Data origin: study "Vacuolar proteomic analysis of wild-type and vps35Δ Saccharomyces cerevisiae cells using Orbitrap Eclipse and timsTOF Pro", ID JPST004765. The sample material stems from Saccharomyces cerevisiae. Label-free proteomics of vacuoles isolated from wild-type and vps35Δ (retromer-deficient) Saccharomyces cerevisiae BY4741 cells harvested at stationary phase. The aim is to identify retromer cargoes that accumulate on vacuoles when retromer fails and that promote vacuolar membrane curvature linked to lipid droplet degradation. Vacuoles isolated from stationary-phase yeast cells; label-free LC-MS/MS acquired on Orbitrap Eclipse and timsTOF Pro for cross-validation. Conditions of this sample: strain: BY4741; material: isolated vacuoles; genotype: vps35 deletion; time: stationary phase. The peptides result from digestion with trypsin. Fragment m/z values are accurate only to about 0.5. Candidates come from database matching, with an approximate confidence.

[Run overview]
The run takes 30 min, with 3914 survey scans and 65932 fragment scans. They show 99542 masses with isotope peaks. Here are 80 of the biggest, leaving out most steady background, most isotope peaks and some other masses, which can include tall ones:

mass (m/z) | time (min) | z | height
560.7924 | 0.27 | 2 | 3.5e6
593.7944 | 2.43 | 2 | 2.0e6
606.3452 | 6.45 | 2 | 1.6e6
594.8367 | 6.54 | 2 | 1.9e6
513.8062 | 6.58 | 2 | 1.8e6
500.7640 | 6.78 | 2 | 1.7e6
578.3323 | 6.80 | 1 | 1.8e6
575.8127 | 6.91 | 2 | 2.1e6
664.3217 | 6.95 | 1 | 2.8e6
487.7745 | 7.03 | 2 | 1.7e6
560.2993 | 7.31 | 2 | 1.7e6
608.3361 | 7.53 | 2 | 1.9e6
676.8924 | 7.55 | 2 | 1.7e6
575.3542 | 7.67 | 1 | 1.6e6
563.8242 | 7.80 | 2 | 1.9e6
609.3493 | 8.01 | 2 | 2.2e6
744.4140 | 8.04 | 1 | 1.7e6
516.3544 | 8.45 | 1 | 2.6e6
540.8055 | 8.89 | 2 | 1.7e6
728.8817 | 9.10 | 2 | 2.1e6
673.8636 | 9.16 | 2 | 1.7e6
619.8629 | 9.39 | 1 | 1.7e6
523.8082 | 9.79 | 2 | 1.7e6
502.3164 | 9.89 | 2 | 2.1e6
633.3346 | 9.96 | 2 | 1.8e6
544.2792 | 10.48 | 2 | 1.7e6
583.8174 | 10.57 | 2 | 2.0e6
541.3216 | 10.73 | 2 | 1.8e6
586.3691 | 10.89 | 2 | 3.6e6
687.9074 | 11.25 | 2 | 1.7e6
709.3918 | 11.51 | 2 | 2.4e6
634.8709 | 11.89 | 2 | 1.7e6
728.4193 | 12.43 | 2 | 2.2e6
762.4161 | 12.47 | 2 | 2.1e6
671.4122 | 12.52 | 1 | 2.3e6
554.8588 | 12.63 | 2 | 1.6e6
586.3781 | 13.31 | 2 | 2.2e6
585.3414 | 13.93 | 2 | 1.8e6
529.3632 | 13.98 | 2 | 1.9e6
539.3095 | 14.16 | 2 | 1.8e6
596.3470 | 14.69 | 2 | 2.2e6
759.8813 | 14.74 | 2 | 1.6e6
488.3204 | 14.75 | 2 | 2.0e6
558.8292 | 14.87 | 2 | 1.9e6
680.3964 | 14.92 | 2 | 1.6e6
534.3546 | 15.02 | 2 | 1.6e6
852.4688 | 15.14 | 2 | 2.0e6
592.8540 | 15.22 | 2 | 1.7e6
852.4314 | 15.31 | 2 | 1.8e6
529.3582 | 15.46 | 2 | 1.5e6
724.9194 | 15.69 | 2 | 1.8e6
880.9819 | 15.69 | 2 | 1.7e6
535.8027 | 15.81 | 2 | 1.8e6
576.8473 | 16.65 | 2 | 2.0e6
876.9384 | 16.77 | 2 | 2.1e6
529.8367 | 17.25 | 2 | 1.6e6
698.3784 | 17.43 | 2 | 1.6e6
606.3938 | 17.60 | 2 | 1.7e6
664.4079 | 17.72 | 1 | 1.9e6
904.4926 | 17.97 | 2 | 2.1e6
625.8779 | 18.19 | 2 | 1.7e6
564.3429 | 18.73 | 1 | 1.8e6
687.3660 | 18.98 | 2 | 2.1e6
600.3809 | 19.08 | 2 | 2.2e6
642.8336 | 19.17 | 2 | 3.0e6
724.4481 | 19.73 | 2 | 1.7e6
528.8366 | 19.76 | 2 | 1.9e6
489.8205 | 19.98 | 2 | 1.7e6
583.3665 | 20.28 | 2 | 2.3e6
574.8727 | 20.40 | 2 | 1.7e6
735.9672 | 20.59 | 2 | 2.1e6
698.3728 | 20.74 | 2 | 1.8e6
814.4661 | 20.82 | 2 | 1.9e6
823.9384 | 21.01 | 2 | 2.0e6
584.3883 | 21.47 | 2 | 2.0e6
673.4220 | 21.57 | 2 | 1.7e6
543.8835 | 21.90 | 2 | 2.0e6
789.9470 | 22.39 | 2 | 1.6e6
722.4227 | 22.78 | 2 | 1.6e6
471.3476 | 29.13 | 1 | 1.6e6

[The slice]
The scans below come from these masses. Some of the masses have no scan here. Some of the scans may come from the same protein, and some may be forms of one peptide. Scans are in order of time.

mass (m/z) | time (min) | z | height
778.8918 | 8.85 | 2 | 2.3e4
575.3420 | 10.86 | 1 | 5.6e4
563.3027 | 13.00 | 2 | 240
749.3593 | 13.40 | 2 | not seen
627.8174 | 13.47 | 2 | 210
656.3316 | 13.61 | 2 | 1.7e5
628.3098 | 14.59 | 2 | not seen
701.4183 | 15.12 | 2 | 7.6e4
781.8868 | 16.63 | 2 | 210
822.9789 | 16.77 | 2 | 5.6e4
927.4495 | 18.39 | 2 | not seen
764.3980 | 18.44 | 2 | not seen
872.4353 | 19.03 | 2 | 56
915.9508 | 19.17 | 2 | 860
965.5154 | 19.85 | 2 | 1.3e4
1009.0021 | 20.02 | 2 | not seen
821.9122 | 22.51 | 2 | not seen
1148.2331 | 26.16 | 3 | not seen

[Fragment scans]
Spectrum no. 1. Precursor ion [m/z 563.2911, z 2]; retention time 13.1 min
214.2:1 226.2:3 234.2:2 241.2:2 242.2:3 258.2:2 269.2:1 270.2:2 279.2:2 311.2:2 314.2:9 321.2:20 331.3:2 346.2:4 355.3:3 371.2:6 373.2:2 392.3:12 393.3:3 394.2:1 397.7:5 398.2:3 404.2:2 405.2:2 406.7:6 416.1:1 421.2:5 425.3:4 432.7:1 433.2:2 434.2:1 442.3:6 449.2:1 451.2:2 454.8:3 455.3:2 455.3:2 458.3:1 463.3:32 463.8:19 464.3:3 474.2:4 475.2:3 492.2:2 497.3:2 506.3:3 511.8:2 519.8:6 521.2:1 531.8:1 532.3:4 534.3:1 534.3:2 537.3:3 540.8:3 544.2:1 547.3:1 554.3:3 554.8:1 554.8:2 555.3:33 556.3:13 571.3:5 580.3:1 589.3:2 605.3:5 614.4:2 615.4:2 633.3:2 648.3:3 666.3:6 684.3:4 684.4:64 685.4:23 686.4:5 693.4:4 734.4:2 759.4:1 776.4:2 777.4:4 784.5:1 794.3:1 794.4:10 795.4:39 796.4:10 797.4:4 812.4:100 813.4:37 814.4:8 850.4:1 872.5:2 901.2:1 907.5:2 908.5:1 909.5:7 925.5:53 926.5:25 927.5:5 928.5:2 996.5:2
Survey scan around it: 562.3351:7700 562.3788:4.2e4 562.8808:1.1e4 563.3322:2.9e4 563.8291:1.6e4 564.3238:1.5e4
Top candidate: SLIQEYASSK, very strong
From: V-type proton ATPase subunit d (VMA6, P32366)
Ion assignments:
314.2	b3+
321.2	y3+
392.3	y4+
393.3	y4+ M+1
406.7	y7++
425.3	b4-NH3+
442.3	b4+
463.3	y8++
519.8	y9++
537.3	y5-H2O+
555.3	y5+
556.3	y5+ M+1
571.3	b5+
666.3	y6-H2O+
684.4	y6+
685.4	y6+ M+1
794.4	y7-H2O+
795.4	y7-NH3+
796.4	y7-NH3+ M+1
812.4	y7+
813.4	y7+ M+1
907.5	y8-H2O+
925.5	y8+
926.5	y8+ M+1

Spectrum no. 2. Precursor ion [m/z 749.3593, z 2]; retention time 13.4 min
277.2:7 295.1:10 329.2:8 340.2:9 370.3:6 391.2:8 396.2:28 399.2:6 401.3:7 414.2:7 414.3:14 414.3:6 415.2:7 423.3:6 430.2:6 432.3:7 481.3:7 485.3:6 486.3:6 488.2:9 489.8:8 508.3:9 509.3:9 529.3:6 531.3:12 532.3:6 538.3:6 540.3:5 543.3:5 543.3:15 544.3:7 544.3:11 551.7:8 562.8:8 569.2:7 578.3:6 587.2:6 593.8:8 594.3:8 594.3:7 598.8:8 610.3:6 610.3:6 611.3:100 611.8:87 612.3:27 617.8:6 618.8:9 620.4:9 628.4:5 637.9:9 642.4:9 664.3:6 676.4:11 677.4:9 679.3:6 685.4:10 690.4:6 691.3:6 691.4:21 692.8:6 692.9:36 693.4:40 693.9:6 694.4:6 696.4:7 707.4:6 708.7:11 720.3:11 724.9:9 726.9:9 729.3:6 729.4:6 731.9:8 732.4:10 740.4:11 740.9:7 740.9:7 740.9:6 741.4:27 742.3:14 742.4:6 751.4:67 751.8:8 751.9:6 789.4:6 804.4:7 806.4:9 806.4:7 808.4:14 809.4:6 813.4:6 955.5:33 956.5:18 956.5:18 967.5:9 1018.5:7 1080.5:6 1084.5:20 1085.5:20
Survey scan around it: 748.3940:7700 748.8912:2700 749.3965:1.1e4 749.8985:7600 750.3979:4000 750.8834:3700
Top candidate: LYHEFNYIRDQ, very strong
From: V-type proton ATPase subunit d (VMA6, P32366)
Ion assignments:
277.2	b2+
396.2	b3-H2O+
414.3	b3+
531.3	y4+
543.3	b4+
544.3	b4+ M+1
611.3	y9++
618.8	b9++
676.4	y5-H2O+ or b10++
690.4	b5+
692.9	y10++
740.4	precursor-H2O++
804.4	b6+
808.4	y6+
809.4	y6+ M+1
955.5	y7+
956.5	y7+ M+1
967.5	b7+
1080.5	b8+
1084.5	y8+

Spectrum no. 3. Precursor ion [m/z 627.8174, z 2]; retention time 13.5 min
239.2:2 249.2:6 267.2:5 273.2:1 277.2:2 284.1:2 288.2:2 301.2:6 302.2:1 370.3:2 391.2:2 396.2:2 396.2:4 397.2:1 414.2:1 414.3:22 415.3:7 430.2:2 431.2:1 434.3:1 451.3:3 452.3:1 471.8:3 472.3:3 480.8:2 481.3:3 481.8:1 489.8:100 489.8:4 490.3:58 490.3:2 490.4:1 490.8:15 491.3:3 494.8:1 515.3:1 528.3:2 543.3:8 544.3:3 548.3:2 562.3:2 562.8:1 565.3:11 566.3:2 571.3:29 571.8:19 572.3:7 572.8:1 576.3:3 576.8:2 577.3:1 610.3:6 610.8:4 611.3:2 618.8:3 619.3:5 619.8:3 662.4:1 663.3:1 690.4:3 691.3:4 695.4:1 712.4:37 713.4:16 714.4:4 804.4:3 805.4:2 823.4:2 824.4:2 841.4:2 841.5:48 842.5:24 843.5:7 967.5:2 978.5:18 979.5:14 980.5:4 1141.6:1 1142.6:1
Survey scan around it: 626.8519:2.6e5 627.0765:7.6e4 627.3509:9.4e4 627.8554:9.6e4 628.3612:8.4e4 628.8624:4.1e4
Against scan 2, the neutral mass is about 243.08 Da lighter. Recurring here: that scan's b3+, b4+, b5+ and b6+. Moved by the same mass, divided by the ion's charge: scan 2's y6+ to 565.3 (y4+ here), y7+ to 712.4 (y5+ here), y8+ to 841.5 (y6+ here), y9++ to 489.8 (y7++ here), y10++ to 571.3 (y8++ here).
Top candidate: LYHEFNYIR, very strong
From: V-type proton ATPase subunit d (VMA6, P32366)
Ion assignments:
249.2	a2+
396.2	b3-H2O+
397.2	b3-H2O+ M+1
414.3	b3+
415.3	b3+ M+1
451.3	y3+
452.3	y3+ M+1
489.8	y7++
543.3	b4+
544.3	b4+ M+1
565.3	y4+
566.3	y4+ M+1
571.3	y8++
618.8	precursor-H2O++
690.4	b5+
712.4	y5+
713.4	y5+ M+1
804.4	b6+
823.4	y6-H2O+
841.5	y6+
842.5	y6+ M+1
978.5	y7+
979.5	y7+ M+1

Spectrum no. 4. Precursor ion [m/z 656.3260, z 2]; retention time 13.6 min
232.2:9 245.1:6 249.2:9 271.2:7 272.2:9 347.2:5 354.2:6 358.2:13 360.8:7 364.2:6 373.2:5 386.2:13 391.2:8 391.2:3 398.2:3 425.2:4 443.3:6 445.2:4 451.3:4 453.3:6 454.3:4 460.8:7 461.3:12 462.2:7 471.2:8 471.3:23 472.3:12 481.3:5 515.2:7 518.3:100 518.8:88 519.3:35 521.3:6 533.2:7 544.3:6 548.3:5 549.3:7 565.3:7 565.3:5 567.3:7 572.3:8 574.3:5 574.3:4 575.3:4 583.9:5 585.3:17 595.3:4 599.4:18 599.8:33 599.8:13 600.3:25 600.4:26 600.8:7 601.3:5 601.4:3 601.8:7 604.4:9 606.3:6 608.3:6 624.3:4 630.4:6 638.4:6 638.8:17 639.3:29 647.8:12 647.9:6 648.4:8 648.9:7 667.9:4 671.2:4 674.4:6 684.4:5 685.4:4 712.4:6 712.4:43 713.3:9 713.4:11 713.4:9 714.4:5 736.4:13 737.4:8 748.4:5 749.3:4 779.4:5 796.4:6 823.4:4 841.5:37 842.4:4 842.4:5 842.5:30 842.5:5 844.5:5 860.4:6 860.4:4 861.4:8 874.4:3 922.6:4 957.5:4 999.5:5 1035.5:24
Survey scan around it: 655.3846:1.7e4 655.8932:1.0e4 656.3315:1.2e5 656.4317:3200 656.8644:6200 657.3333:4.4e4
Compared with scan 3, this peptide measures about 57.02 Da heavier. The peaks in common include scan 3's y3+, y4+, y5+ and y6+. Moved by the same mass, divided by the ion's charge: scan 3's b3+ to 471.3, b4+ to 600.4, b6+ to 861.4, y7+ to 1035.5, y7++ to 518.3.
Top candidate: LYH[+57.0215]EFNYIR, strong
From: V-type proton ATPase subunit d (VMA6, P32366)
Ion assignments:
249.2	a2+
271.2	y2-NH3+
443.3	a3+
451.3	y3+
453.3	b3-H2O+
471.3	b3+
518.3	y7++
548.3	y4-NH3+
565.3	y4+
599.8	y8++
600.4	b4+
712.4	y5+
713.3	y5+ M+1
823.4	y6-H2O+
841.5	y6+
842.4	y6+ M+1
844.5	b6-NH3+
861.4	b6+
1035.5	y7+

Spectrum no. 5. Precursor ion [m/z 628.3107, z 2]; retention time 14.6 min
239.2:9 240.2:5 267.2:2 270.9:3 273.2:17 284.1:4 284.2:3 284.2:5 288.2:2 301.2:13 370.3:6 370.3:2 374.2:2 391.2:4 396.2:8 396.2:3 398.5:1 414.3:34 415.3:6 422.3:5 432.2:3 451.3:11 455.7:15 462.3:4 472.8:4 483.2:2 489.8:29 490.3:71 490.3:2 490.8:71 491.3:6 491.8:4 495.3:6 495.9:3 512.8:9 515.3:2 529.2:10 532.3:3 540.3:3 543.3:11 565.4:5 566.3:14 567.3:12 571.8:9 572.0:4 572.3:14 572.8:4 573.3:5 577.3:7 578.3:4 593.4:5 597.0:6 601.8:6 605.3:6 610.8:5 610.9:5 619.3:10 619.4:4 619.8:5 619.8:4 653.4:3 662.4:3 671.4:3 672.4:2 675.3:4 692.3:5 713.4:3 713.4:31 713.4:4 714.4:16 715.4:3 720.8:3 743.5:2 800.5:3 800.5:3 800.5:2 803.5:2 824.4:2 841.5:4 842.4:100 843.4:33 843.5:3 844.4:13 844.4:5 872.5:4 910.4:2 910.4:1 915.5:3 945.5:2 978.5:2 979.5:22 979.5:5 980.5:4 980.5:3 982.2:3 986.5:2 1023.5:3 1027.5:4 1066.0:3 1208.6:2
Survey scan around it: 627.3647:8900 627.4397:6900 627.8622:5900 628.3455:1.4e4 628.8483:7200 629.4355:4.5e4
Against scan 3, the neutral mass is about 0.99 Da heavier. Recurring here: that scan's b3+, b4+, y3+, y7++ and y8++.
Top candidate: LYHEFN[+0.9840]YIR, very strong
From: V-type proton ATPase subunit d (VMA6, P32366)
Ion assignments:
288.2	y2+
396.2	b3-H2O+
414.3	b3+
415.3	b3+ M+1
451.3	y3+
490.3	y7++
515.3	a4+
543.3	b4+
566.3	y4+
571.8	y8++
619.3	precursor-H2O++
662.4	a5+
713.4	y5+
824.4	y6-H2O+
842.4	y6+
843.4	y6+ M+1
979.5	y7+

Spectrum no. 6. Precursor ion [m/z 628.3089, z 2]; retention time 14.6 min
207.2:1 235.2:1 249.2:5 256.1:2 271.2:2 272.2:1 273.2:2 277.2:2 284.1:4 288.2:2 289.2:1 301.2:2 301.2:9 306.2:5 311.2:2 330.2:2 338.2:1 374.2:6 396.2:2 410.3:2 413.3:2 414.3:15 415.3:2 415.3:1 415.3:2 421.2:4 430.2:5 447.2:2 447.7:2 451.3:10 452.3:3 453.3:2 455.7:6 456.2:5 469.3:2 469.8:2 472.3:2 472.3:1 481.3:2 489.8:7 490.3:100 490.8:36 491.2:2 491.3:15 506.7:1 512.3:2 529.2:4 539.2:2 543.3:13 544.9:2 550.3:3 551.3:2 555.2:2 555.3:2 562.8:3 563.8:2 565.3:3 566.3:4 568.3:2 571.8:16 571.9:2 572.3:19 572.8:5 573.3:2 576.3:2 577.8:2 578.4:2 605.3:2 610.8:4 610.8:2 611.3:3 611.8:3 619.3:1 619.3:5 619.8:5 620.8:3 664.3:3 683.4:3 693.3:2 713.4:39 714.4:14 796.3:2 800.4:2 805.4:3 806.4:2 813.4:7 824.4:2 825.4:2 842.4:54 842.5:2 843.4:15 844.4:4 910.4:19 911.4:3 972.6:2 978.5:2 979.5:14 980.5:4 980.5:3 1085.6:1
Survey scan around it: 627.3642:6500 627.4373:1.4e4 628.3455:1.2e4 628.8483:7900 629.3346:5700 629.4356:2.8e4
The same precursor as scan 5 and at about the same time. Shared peaks include that scan's b4+, y3+, y4+, y5+, y6+, y7+, y7++ and y8++.
Top candidate: LYHEFN[+0.9840]YIR, very strong
From: V-type proton ATPase subunit d (VMA6, P32366)
Ion assignments:
249.2	a2+
271.2	y2-NH3+
414.3	b3+
415.3	b3+ M+1
451.3	y3+
452.3	y3+ M+1
490.3	y7++
543.3	b4+
566.3	y4+
571.8	y8++
619.3	precursor-H2O++
713.4	y5+
714.4	y5+ M+1
805.4	b6+
806.4	b6+ M+1
825.4	y6-NH3+
842.4	y6+
979.5	y7+
980.5	y7+ M+1

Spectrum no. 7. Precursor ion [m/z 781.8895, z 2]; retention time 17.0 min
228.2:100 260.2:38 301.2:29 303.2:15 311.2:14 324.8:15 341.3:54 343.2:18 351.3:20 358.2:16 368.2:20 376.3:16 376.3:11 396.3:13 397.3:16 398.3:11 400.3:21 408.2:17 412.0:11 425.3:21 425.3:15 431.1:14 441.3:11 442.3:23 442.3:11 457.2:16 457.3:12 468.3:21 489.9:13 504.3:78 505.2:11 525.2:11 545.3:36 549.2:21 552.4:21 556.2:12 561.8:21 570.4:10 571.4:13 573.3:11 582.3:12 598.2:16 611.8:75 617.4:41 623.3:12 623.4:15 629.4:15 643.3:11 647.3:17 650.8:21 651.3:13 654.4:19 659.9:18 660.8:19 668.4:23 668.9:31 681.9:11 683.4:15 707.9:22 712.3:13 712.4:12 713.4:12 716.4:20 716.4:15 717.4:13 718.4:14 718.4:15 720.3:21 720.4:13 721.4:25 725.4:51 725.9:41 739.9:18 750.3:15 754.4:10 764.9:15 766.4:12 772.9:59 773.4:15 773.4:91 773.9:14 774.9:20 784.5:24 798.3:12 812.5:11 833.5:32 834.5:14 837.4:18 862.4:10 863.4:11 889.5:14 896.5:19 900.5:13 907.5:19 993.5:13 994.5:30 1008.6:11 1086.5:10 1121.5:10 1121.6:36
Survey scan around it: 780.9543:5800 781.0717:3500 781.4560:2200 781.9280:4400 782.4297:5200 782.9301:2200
Top candidate: INLTQC[+57.0215]DTLEDLK, very strong
From: V-type proton ATPase subunit d (VMA6, P32366)
Ion assignments:
228.2	b2+
260.2	y2+
341.3	b3+
358.2	y3-NH3+
425.3	b4-NH3+
442.3	b4+
504.3	y4+
505.2	y4+ M+1
552.4	b5-H2O+
570.4	b5+
611.8	y10++
617.4	y5+
712.4	b6-H2O+
718.4	y6+
725.4	y12++
772.9	precursor-H2O++
833.5	y7+
834.5	y7+ M+1
993.5	y8+
1121.6	y9+

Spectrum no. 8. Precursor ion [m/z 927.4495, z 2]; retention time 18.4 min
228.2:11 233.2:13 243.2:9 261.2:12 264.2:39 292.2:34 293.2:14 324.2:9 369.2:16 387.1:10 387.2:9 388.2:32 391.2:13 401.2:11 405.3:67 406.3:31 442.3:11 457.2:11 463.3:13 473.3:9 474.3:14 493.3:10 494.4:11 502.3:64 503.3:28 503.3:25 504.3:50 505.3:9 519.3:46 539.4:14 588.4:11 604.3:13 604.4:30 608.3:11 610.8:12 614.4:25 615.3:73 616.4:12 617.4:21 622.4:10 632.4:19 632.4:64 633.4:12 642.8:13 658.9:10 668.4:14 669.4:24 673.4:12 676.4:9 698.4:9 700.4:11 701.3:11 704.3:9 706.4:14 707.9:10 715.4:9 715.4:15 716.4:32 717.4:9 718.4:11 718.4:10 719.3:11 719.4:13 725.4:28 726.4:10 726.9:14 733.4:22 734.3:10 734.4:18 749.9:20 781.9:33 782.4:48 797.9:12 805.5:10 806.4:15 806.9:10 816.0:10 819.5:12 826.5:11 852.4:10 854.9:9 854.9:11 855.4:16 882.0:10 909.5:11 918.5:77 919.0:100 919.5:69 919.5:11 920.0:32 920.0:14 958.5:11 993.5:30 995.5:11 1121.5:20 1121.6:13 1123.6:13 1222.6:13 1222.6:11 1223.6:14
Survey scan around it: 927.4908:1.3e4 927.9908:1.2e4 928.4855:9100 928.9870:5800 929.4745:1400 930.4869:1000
Against scan 7, the neutral mass is about 291.12 Da heavier. The peaks in common include that scan's y4+, y5+, y6+, y8+, y9+ and y12++. Moved by the same mass: that scan's b2+ to 519.3 (b4+ here), b3+ to 632.4 (b5+ here), b4+ to 733.4 (b6+ here).
Top candidate: QYINLTQC[+57.0215]DTLEDLK, very strong
From: V-type proton ATPase subunit d (VMA6, P32366)
Ion assignments:
243.2	y2-NH3+
264.2	a2+
292.2	b2+
387.1	b3-H2O+
388.2	b3-NH3+
405.3	b3+
502.3	b4-NH3+
503.3	b4-NH3+ M+1
504.3	y4+
505.3	y4+ M+1
519.3	b4+
604.4	a5+
614.4	b5-H2O+
615.3	b5-NH3+
616.4	b5-NH3+ M+1
617.4	y5+
632.4	b5+
633.4	b5+ M+1
668.4	y11++
700.4	y6-H2O+
715.4	b6-H2O+
716.4	b6-NH3+
717.4	b6-NH3+ M+1
718.4	y6+
725.4	y12++
733.4	b6+
734.3	b6+ M+1
781.9	y13++
918.5	precursor-H2O++
993.5	y8+
1121.5	y9+
1222.6	y10+

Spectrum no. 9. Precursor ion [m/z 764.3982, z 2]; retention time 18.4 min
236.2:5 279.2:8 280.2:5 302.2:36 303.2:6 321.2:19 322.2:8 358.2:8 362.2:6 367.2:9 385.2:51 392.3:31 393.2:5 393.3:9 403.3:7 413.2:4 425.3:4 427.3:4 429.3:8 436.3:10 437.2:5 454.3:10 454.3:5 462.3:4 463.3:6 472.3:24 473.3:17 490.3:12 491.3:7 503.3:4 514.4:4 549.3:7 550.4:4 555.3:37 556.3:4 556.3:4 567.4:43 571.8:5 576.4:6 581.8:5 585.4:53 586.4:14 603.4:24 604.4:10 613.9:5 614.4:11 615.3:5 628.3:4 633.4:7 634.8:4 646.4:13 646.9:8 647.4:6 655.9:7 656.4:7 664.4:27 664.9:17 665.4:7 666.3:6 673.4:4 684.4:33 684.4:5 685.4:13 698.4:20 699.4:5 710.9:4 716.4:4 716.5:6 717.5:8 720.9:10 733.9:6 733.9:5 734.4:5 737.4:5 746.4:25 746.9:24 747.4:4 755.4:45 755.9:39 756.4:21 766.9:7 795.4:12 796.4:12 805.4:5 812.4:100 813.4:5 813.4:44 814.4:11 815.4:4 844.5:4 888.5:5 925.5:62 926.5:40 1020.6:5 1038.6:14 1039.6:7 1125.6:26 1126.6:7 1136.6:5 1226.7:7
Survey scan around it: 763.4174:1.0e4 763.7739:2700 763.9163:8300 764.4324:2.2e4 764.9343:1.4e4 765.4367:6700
Compared with scan 1, this peptide measures about 402.21 Da heavier. Recurring here: scan 1's y3+, y4+, y5+, y6+, y7+, y8+ and y8++. Moved by the same mass, divided by the ion's charge: scan 1's b3+ to 716.5 (b7+ here), b4+ to 844.5 (b8+ here), y9++ to 720.9 (y13++ here).
Top candidate: SLTTSLIQEYASSK, very strong
From: V-type proton ATPase subunit d (VMA6, P32366)
Ion assignments:
302.2	b3+
321.2	y3+
385.2	b4-H2O+
392.3	y4+
393.2	y4+ M+1
403.3	b4+
454.3	y8-H2O++
462.3	a5+
463.3	y8++
472.3	b5-H2O+
490.3	b5+
555.3	y5+
556.3	y5+ M+1
585.4	b6-H2O+
586.4	b6-H2O+ M+1
603.4	b6+
604.4	b6+ M+1
613.9	y11++
664.4	y12++
684.4	y6+
698.4	b7-H2O+
699.4	b7-H2O+ M+1
716.5	b7+
720.9	y13++
755.4	precursor-H2O++
795.4	y7-NH3+
812.4	y7+
813.4	y7+ M+1
844.5	b8+
925.5	y8+
926.5	y8+ M+1
1020.6	y9-H2O+
1038.6	y9+
1039.6	y9+ M+1
1125.6	y10+
1126.6	y10+ M+1
1136.6	b10+
1226.7	y11+

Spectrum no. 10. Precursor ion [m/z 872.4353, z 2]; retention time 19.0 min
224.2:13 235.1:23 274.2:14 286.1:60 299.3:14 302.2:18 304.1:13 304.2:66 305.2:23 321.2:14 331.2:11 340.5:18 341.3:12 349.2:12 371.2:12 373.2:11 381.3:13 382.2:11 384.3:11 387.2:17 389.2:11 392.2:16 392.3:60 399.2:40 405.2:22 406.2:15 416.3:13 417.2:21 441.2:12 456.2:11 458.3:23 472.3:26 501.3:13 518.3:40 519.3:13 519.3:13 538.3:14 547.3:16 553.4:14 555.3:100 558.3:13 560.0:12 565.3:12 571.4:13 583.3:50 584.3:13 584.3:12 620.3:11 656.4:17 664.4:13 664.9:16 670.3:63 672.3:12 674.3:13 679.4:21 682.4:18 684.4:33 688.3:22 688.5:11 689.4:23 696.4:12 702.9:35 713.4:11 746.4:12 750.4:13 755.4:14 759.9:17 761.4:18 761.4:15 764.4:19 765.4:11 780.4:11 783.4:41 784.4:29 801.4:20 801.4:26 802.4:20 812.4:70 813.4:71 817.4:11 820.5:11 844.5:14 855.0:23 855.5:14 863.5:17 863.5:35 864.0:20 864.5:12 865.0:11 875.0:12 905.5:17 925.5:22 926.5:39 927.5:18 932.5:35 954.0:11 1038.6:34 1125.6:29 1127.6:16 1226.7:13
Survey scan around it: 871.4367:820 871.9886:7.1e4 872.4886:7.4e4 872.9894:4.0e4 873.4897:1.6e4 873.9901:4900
Relative to scan 9, the neutral mass is about 216.07 Da heavier. The peaks in common include scan 9's y5+, y6+, y7+, y8+, y9+, y10+, y11+ and y12++. Shifted by that mass: that scan's b3+ to 518.3 (b5+ here), b7+ to 932.5 (b9+ here).
Top candidate: SESLTTSLIQEYASSK, very strong
From: V-type proton ATPase subunit d (VMA6, P32366)
Ion assignments:
286.1	b3-H2O+
304.2	b3+
321.2	y3+
389.2	a4+
392.3	y4+
399.2	b4-H2O+
417.2	b4+
518.3	b5+
519.3	b5+ M+1
538.3	y5-NH3+
555.3	y5+
664.4	y12++
684.4	y6+
688.3	b7-H2O+
764.4	y14++
801.4	b8-H2O+
812.4	y7+
863.5	precursor-H2O++
925.5	y8+
932.5	b9+
1038.6	y9+
1125.6	y10+
1226.7	y11+

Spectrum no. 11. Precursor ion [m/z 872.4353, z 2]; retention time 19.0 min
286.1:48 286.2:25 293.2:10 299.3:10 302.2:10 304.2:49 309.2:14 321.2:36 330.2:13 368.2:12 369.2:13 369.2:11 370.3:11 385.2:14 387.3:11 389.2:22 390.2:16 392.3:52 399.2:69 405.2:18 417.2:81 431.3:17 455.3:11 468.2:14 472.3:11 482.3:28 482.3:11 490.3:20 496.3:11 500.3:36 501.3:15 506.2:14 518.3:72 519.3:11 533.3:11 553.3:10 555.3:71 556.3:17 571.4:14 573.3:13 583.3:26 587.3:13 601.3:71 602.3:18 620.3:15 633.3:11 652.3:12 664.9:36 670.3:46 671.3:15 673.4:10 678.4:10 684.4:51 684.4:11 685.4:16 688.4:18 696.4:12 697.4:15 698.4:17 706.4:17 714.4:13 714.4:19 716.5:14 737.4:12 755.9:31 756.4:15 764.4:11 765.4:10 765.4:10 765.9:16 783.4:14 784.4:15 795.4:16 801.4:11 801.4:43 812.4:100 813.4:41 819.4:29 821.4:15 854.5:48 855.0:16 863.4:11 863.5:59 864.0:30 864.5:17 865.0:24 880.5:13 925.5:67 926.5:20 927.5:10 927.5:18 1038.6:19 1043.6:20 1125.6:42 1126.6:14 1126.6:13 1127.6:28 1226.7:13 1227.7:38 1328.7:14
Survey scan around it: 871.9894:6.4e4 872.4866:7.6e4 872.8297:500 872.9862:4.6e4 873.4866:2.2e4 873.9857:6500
The same precursor as scan 10 and at about the same time. The peaks in common include scan 10's y5+, y6+, y7+, y8+, y9+, y10+, y11+ and y14++.
Top candidate: SESLTTSLIQEYASSK, very strong
From: V-type proton ATPase subunit d (VMA6, P32366)
Ion assignments:
286.1	b3-H2O+
304.2	b3+
321.2	y3+
389.2	a4+
392.3	y4+
399.2	b4-H2O+
417.2	b4+
490.3	a5+
500.3	b5-H2O+
501.3	b5-H2O+ M+1
518.3	b5+
519.3	b5+ M+1
555.3	y5+
556.3	y5+ M+1
601.3	b6-H2O+
602.3	b6-H2O+ M+1
678.4	a7+
684.4	y6+
688.4	b7-H2O+
706.4	b7+
764.4	y14++
795.4	y7-NH3+
801.4	b8-H2O+
812.4	y7+
813.4	y7+ M+1
819.4	b8+
863.5	precursor-H2O++
925.5	y8+
926.5	y8+ M+1
1038.6	y9+
1043.6	b10-NH3+
1125.6	y10+
1126.6	y10+ M+1
1226.7	y11+

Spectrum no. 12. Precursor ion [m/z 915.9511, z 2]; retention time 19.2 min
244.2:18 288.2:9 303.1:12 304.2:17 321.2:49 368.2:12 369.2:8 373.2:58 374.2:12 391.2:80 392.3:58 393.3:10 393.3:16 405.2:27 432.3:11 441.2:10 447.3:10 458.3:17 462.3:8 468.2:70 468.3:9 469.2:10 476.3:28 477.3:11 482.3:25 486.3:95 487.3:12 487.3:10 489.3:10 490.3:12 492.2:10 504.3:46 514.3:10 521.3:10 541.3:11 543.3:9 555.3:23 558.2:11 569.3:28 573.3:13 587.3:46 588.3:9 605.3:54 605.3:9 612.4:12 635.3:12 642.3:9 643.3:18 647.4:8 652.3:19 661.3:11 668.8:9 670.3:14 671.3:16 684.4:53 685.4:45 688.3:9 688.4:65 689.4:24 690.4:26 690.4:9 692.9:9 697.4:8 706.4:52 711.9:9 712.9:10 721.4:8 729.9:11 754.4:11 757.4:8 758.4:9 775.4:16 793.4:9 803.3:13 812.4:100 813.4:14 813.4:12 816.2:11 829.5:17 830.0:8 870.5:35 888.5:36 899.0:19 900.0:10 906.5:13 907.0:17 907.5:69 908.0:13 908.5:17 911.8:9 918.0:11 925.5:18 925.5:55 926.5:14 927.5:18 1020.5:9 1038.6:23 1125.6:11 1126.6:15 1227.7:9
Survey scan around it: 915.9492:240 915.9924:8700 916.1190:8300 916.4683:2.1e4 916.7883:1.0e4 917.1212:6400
Against scan 10, the neutral mass is about 87.03 Da heavier. Recurring here: that scan's y3+, y4+, y5+, y6+, y7+, y8+, y9+ and y10+. Moved by the same mass: that scan's b3+ to 391.2 (b4+ here), b4+ to 504.3 (b5+ here), b5+ to 605.3 (b6+ here).
Top candidate: SSESLTTSLIQEYASSK, very strong
From: V-type proton ATPase subunit d (VMA6, P32366)
Ion assignments:
304.2	b3+
321.2	y3+
373.2	b4-H2O+
374.2	b4-H2O+ M+1
391.2	b4+
392.3	y4+
393.3	y4+ M+1
476.3	a5+
486.3	b5-H2O+
487.3	b5-H2O+ M+1
504.3	b5+
555.3	y5+
587.3	b6-H2O+
588.3	b6-H2O+ M+1
605.3	b6+
684.4	y6+
688.4	b7-H2O+
689.4	b7-H2O+ M+1
706.4	b7+
775.4	b8-H2O+
793.4	b8+
812.4	y7+
813.4	y7+ M+1
888.5	b9-H2O+
906.5	b9+
907.0	precursor-H2O++
925.5	y8+
926.5	y8+ M+1
1038.6	y9+
1125.6	y10+

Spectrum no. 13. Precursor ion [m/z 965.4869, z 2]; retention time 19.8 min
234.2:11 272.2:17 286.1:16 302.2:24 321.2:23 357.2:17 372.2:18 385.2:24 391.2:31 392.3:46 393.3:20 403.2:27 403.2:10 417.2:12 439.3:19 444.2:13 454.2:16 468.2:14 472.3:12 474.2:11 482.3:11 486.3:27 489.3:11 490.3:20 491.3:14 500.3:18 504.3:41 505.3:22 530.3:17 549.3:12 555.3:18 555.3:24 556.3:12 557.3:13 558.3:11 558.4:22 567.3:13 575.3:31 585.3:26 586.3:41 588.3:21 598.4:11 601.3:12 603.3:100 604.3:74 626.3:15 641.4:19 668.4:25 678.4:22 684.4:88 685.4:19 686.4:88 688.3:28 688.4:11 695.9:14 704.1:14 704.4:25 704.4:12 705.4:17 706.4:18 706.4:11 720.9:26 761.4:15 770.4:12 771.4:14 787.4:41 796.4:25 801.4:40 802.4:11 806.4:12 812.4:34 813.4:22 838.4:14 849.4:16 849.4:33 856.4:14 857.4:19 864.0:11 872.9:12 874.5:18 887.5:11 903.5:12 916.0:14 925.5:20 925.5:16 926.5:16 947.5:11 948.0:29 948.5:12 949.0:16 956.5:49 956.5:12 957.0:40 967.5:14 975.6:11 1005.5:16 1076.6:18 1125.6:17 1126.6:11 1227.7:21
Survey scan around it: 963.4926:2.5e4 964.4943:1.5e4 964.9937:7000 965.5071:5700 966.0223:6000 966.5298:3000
Against scan 12, the neutral mass is about 99.07 Da heavier. Shared peaks include scan 12's y3+, y4+, y5+, y6+, y7+, y8+ and y10+. Shifted by that mass: scan 12's b3+ to 403.2 (b4+ here), b4+ to 490.3 (b5+ here), b5+ to 603.3 (b6+ here), b6+ to 704.4 (b7+ here), b9+ to 1005.5 (b10+ here).
Top candidate: VSSESLTTSLIQEYASSK, very strong
From: V-type proton ATPase subunit d (VMA6, P32366)
Ion assignments:
234.2	y2+
321.2	y3+
385.2	b4-H2O+
392.3	y4+
403.2	b4+
472.3	b5-H2O+
490.3	b5+
555.3	y5+
556.3	y5+ M+1
575.3	a6+
585.3	b6-H2O+
603.3	b6+
684.4	y6+
685.4	y6+ M+1
686.4	b7-H2O+
704.4	b7+
720.9	y13++
787.4	b8-H2O+
812.4	y7+
813.4	y7+ M+1
874.5	b9-H2O+
916.0	y17++
925.5	y8+
956.5	precursor-H2O++
1005.5	b10+
1125.6	y10+
1126.6	y10+ M+1

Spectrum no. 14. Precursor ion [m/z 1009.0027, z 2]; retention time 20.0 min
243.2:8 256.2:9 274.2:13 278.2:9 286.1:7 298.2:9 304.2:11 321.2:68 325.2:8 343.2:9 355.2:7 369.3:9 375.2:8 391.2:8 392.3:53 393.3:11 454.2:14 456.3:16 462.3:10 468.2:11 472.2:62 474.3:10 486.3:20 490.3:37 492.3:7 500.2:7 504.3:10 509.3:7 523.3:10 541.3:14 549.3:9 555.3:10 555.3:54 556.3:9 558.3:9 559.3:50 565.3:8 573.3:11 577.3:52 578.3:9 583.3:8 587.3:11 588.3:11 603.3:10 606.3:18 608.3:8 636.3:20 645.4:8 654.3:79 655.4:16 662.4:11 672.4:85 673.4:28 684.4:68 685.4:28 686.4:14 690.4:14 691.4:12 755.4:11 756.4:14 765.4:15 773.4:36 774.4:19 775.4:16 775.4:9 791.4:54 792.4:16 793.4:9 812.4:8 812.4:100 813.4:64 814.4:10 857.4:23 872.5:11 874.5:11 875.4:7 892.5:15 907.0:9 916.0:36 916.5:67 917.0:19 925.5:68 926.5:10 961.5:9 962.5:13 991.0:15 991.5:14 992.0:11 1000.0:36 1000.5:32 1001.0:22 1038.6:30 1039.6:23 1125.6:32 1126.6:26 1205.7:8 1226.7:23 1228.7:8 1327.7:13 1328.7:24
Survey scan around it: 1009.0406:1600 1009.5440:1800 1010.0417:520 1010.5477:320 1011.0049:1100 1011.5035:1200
Relative to scan 13, the neutral mass is about 87.03 Da heavier. Shared peaks include that scan's y3+, y4+, y5+, y6+, y7+, y8+, y10+ and y17++. Moved by the same mass: that scan's b4+ to 490.3 (b5+ here), b5+ to 577.3 (b6+ here), b6+ to 690.4 (b7+ here), b7+ to 791.4 (b8+ here).
Top candidate: SVSSESLTTSLIQEYASSK, very strong
From: V-type proton ATPase subunit d (VMA6, P32366)
Ion assignments:
256.2	b3-H2O+
274.2	b3+
304.2	y3-NH3+
321.2	y3+
343.2	b4-H2O+
375.2	y4-NH3+
392.3	y4+
393.3	y4+ M+1
462.3	a5+
472.2	b5-H2O+
490.3	b5+
549.3	a6+
555.3	y5+
556.3	y5+ M+1
559.3	b6-H2O+
577.3	b6+
578.3	b6+ M+1
662.4	a7+
672.4	b7-H2O+
673.4	b7-H2O+ M+1
684.4	y6+
685.4	y6+ M+1
690.4	b7+
773.4	b8-H2O+
774.4	b8-H2O+ M+1
791.4	b8+
792.4	b8+ M+1
812.4	y7+
813.4	y7+ M+1
872.5	y16++
874.5	b9-H2O+
875.4	b9-H2O+ M+1
892.5	b9+
916.0	y17++
925.5	y8+
926.5	y8+ M+1
961.5	b10-H2O+
1000.0	precursor-H2O++
1038.6	y9+
1039.6	y9+ M+1
1125.6	y10+
1126.6	y10+ M+1
1205.7	b12+
1226.7	y11+
1327.7	y12+

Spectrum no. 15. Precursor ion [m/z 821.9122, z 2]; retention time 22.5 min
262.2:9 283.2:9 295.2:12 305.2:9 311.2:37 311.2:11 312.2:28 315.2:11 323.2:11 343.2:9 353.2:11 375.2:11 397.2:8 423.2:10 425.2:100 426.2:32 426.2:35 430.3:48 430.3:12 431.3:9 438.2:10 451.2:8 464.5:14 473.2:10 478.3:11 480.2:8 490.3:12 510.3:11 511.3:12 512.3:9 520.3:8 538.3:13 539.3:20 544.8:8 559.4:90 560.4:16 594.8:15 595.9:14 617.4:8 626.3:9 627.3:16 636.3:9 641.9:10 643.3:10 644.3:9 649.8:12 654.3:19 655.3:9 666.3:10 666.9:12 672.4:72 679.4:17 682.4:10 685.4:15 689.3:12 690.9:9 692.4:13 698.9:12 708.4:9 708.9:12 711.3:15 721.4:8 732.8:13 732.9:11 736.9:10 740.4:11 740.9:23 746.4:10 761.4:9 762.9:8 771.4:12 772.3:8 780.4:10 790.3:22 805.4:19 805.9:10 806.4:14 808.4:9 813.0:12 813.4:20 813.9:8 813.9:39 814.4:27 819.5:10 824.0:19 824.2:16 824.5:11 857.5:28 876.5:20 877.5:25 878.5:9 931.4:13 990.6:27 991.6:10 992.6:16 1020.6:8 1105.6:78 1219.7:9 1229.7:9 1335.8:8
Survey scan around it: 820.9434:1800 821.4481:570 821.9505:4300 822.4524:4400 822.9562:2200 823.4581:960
Top candidate: YFNIDNGFIEGVVR, very strong
From: V-type proton ATPase subunit d (VMA6, P32366)
Ion assignments:
283.2	a2+
311.2	b2+
397.2	a3+
425.2	b3+
426.2	b3+ M+1
430.3	y4+
510.3	a4+
520.3	b4-H2O+
538.3	b4+
559.4	y5+
560.4	y5+ M+1
636.3	b5-NH3+
666.9	y12++
672.4	y6+
740.4	y13++
813.0	precursor-H2O++
819.5	y7+
824.5	b7+
876.5	y8+
990.6	y9+
991.6	y9+ M+1
1105.6	y10+

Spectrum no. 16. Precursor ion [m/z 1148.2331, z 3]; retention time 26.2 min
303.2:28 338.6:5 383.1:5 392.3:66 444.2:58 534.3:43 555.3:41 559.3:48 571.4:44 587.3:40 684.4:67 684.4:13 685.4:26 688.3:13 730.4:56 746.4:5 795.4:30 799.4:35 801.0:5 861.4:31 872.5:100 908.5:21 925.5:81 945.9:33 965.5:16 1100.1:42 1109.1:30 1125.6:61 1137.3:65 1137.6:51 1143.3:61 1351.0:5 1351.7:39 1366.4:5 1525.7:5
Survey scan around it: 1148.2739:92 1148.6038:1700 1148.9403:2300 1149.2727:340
Against scan 14, the neutral mass is about 1425.69 Da heavier. Shared peaks include scan 14's y4+, y5+, y6+, y8+, y10+ and y16++.
Top candidate: LQLSSTDYGNFLSSVSSESLTTSLIQEYASSK, strong
From: V-type proton ATPase subunit d (VMA6, P32366)
Ion assignments:
303.2	y3-H2O+
392.3	y4+
555.3	y5+
684.4	y6+
795.4	y7-NH3+
872.5	y16++
908.5	b8+
925.5	y8+
965.5	b9+ or y18++
1100.1	b21-H2O++ or y21-H2O++
1109.1	y21++ or b21++
1125.6	y10+

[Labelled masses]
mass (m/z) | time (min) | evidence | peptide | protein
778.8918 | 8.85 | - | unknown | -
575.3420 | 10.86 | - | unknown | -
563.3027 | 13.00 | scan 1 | SLIQEYASSK | VMA6
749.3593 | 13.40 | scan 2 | LYHEFNYIRDQ | VMA6
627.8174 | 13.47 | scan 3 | LYHEFNYIR | VMA6
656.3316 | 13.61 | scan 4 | LYH[+57.0215]EFNYIR | VMA6
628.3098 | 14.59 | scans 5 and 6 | LYHEFN[+0.9840]YIR | VMA6
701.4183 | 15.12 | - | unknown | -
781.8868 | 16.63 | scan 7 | INLTQC[+57.0215]DTLEDLK | VMA6
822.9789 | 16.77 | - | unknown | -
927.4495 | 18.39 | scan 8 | QYINLTQC[+57.0215]DTLEDLK | VMA6
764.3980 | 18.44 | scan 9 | SLTTSLIQEYASSK | VMA6
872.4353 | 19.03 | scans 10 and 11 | SESLTTSLIQEYASSK | VMA6
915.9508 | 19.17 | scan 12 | SSESLTTSLIQEYASSK | VMA6
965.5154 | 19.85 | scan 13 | VSSESLTTSLIQEYASSK | VMA6
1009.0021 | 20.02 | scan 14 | SVSSESLTTSLIQEYASSK | VMA6
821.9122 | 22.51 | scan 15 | YFNIDNGFIEGVVR | VMA6
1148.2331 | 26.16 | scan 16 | LQLSSTDYGNFLSSVSSESLTTSLIQEYASSK | VMA6

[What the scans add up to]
- Scans 1, 2, 3, 4, 5, 6, 7, 8, 9, 10, 11, 12, 13, 14, 15 and 16: 12 peptides of V-type proton ATPase subunit d (VMA6, P32366). These scans cover residues 5-18 and 29-86 of its 345 residues.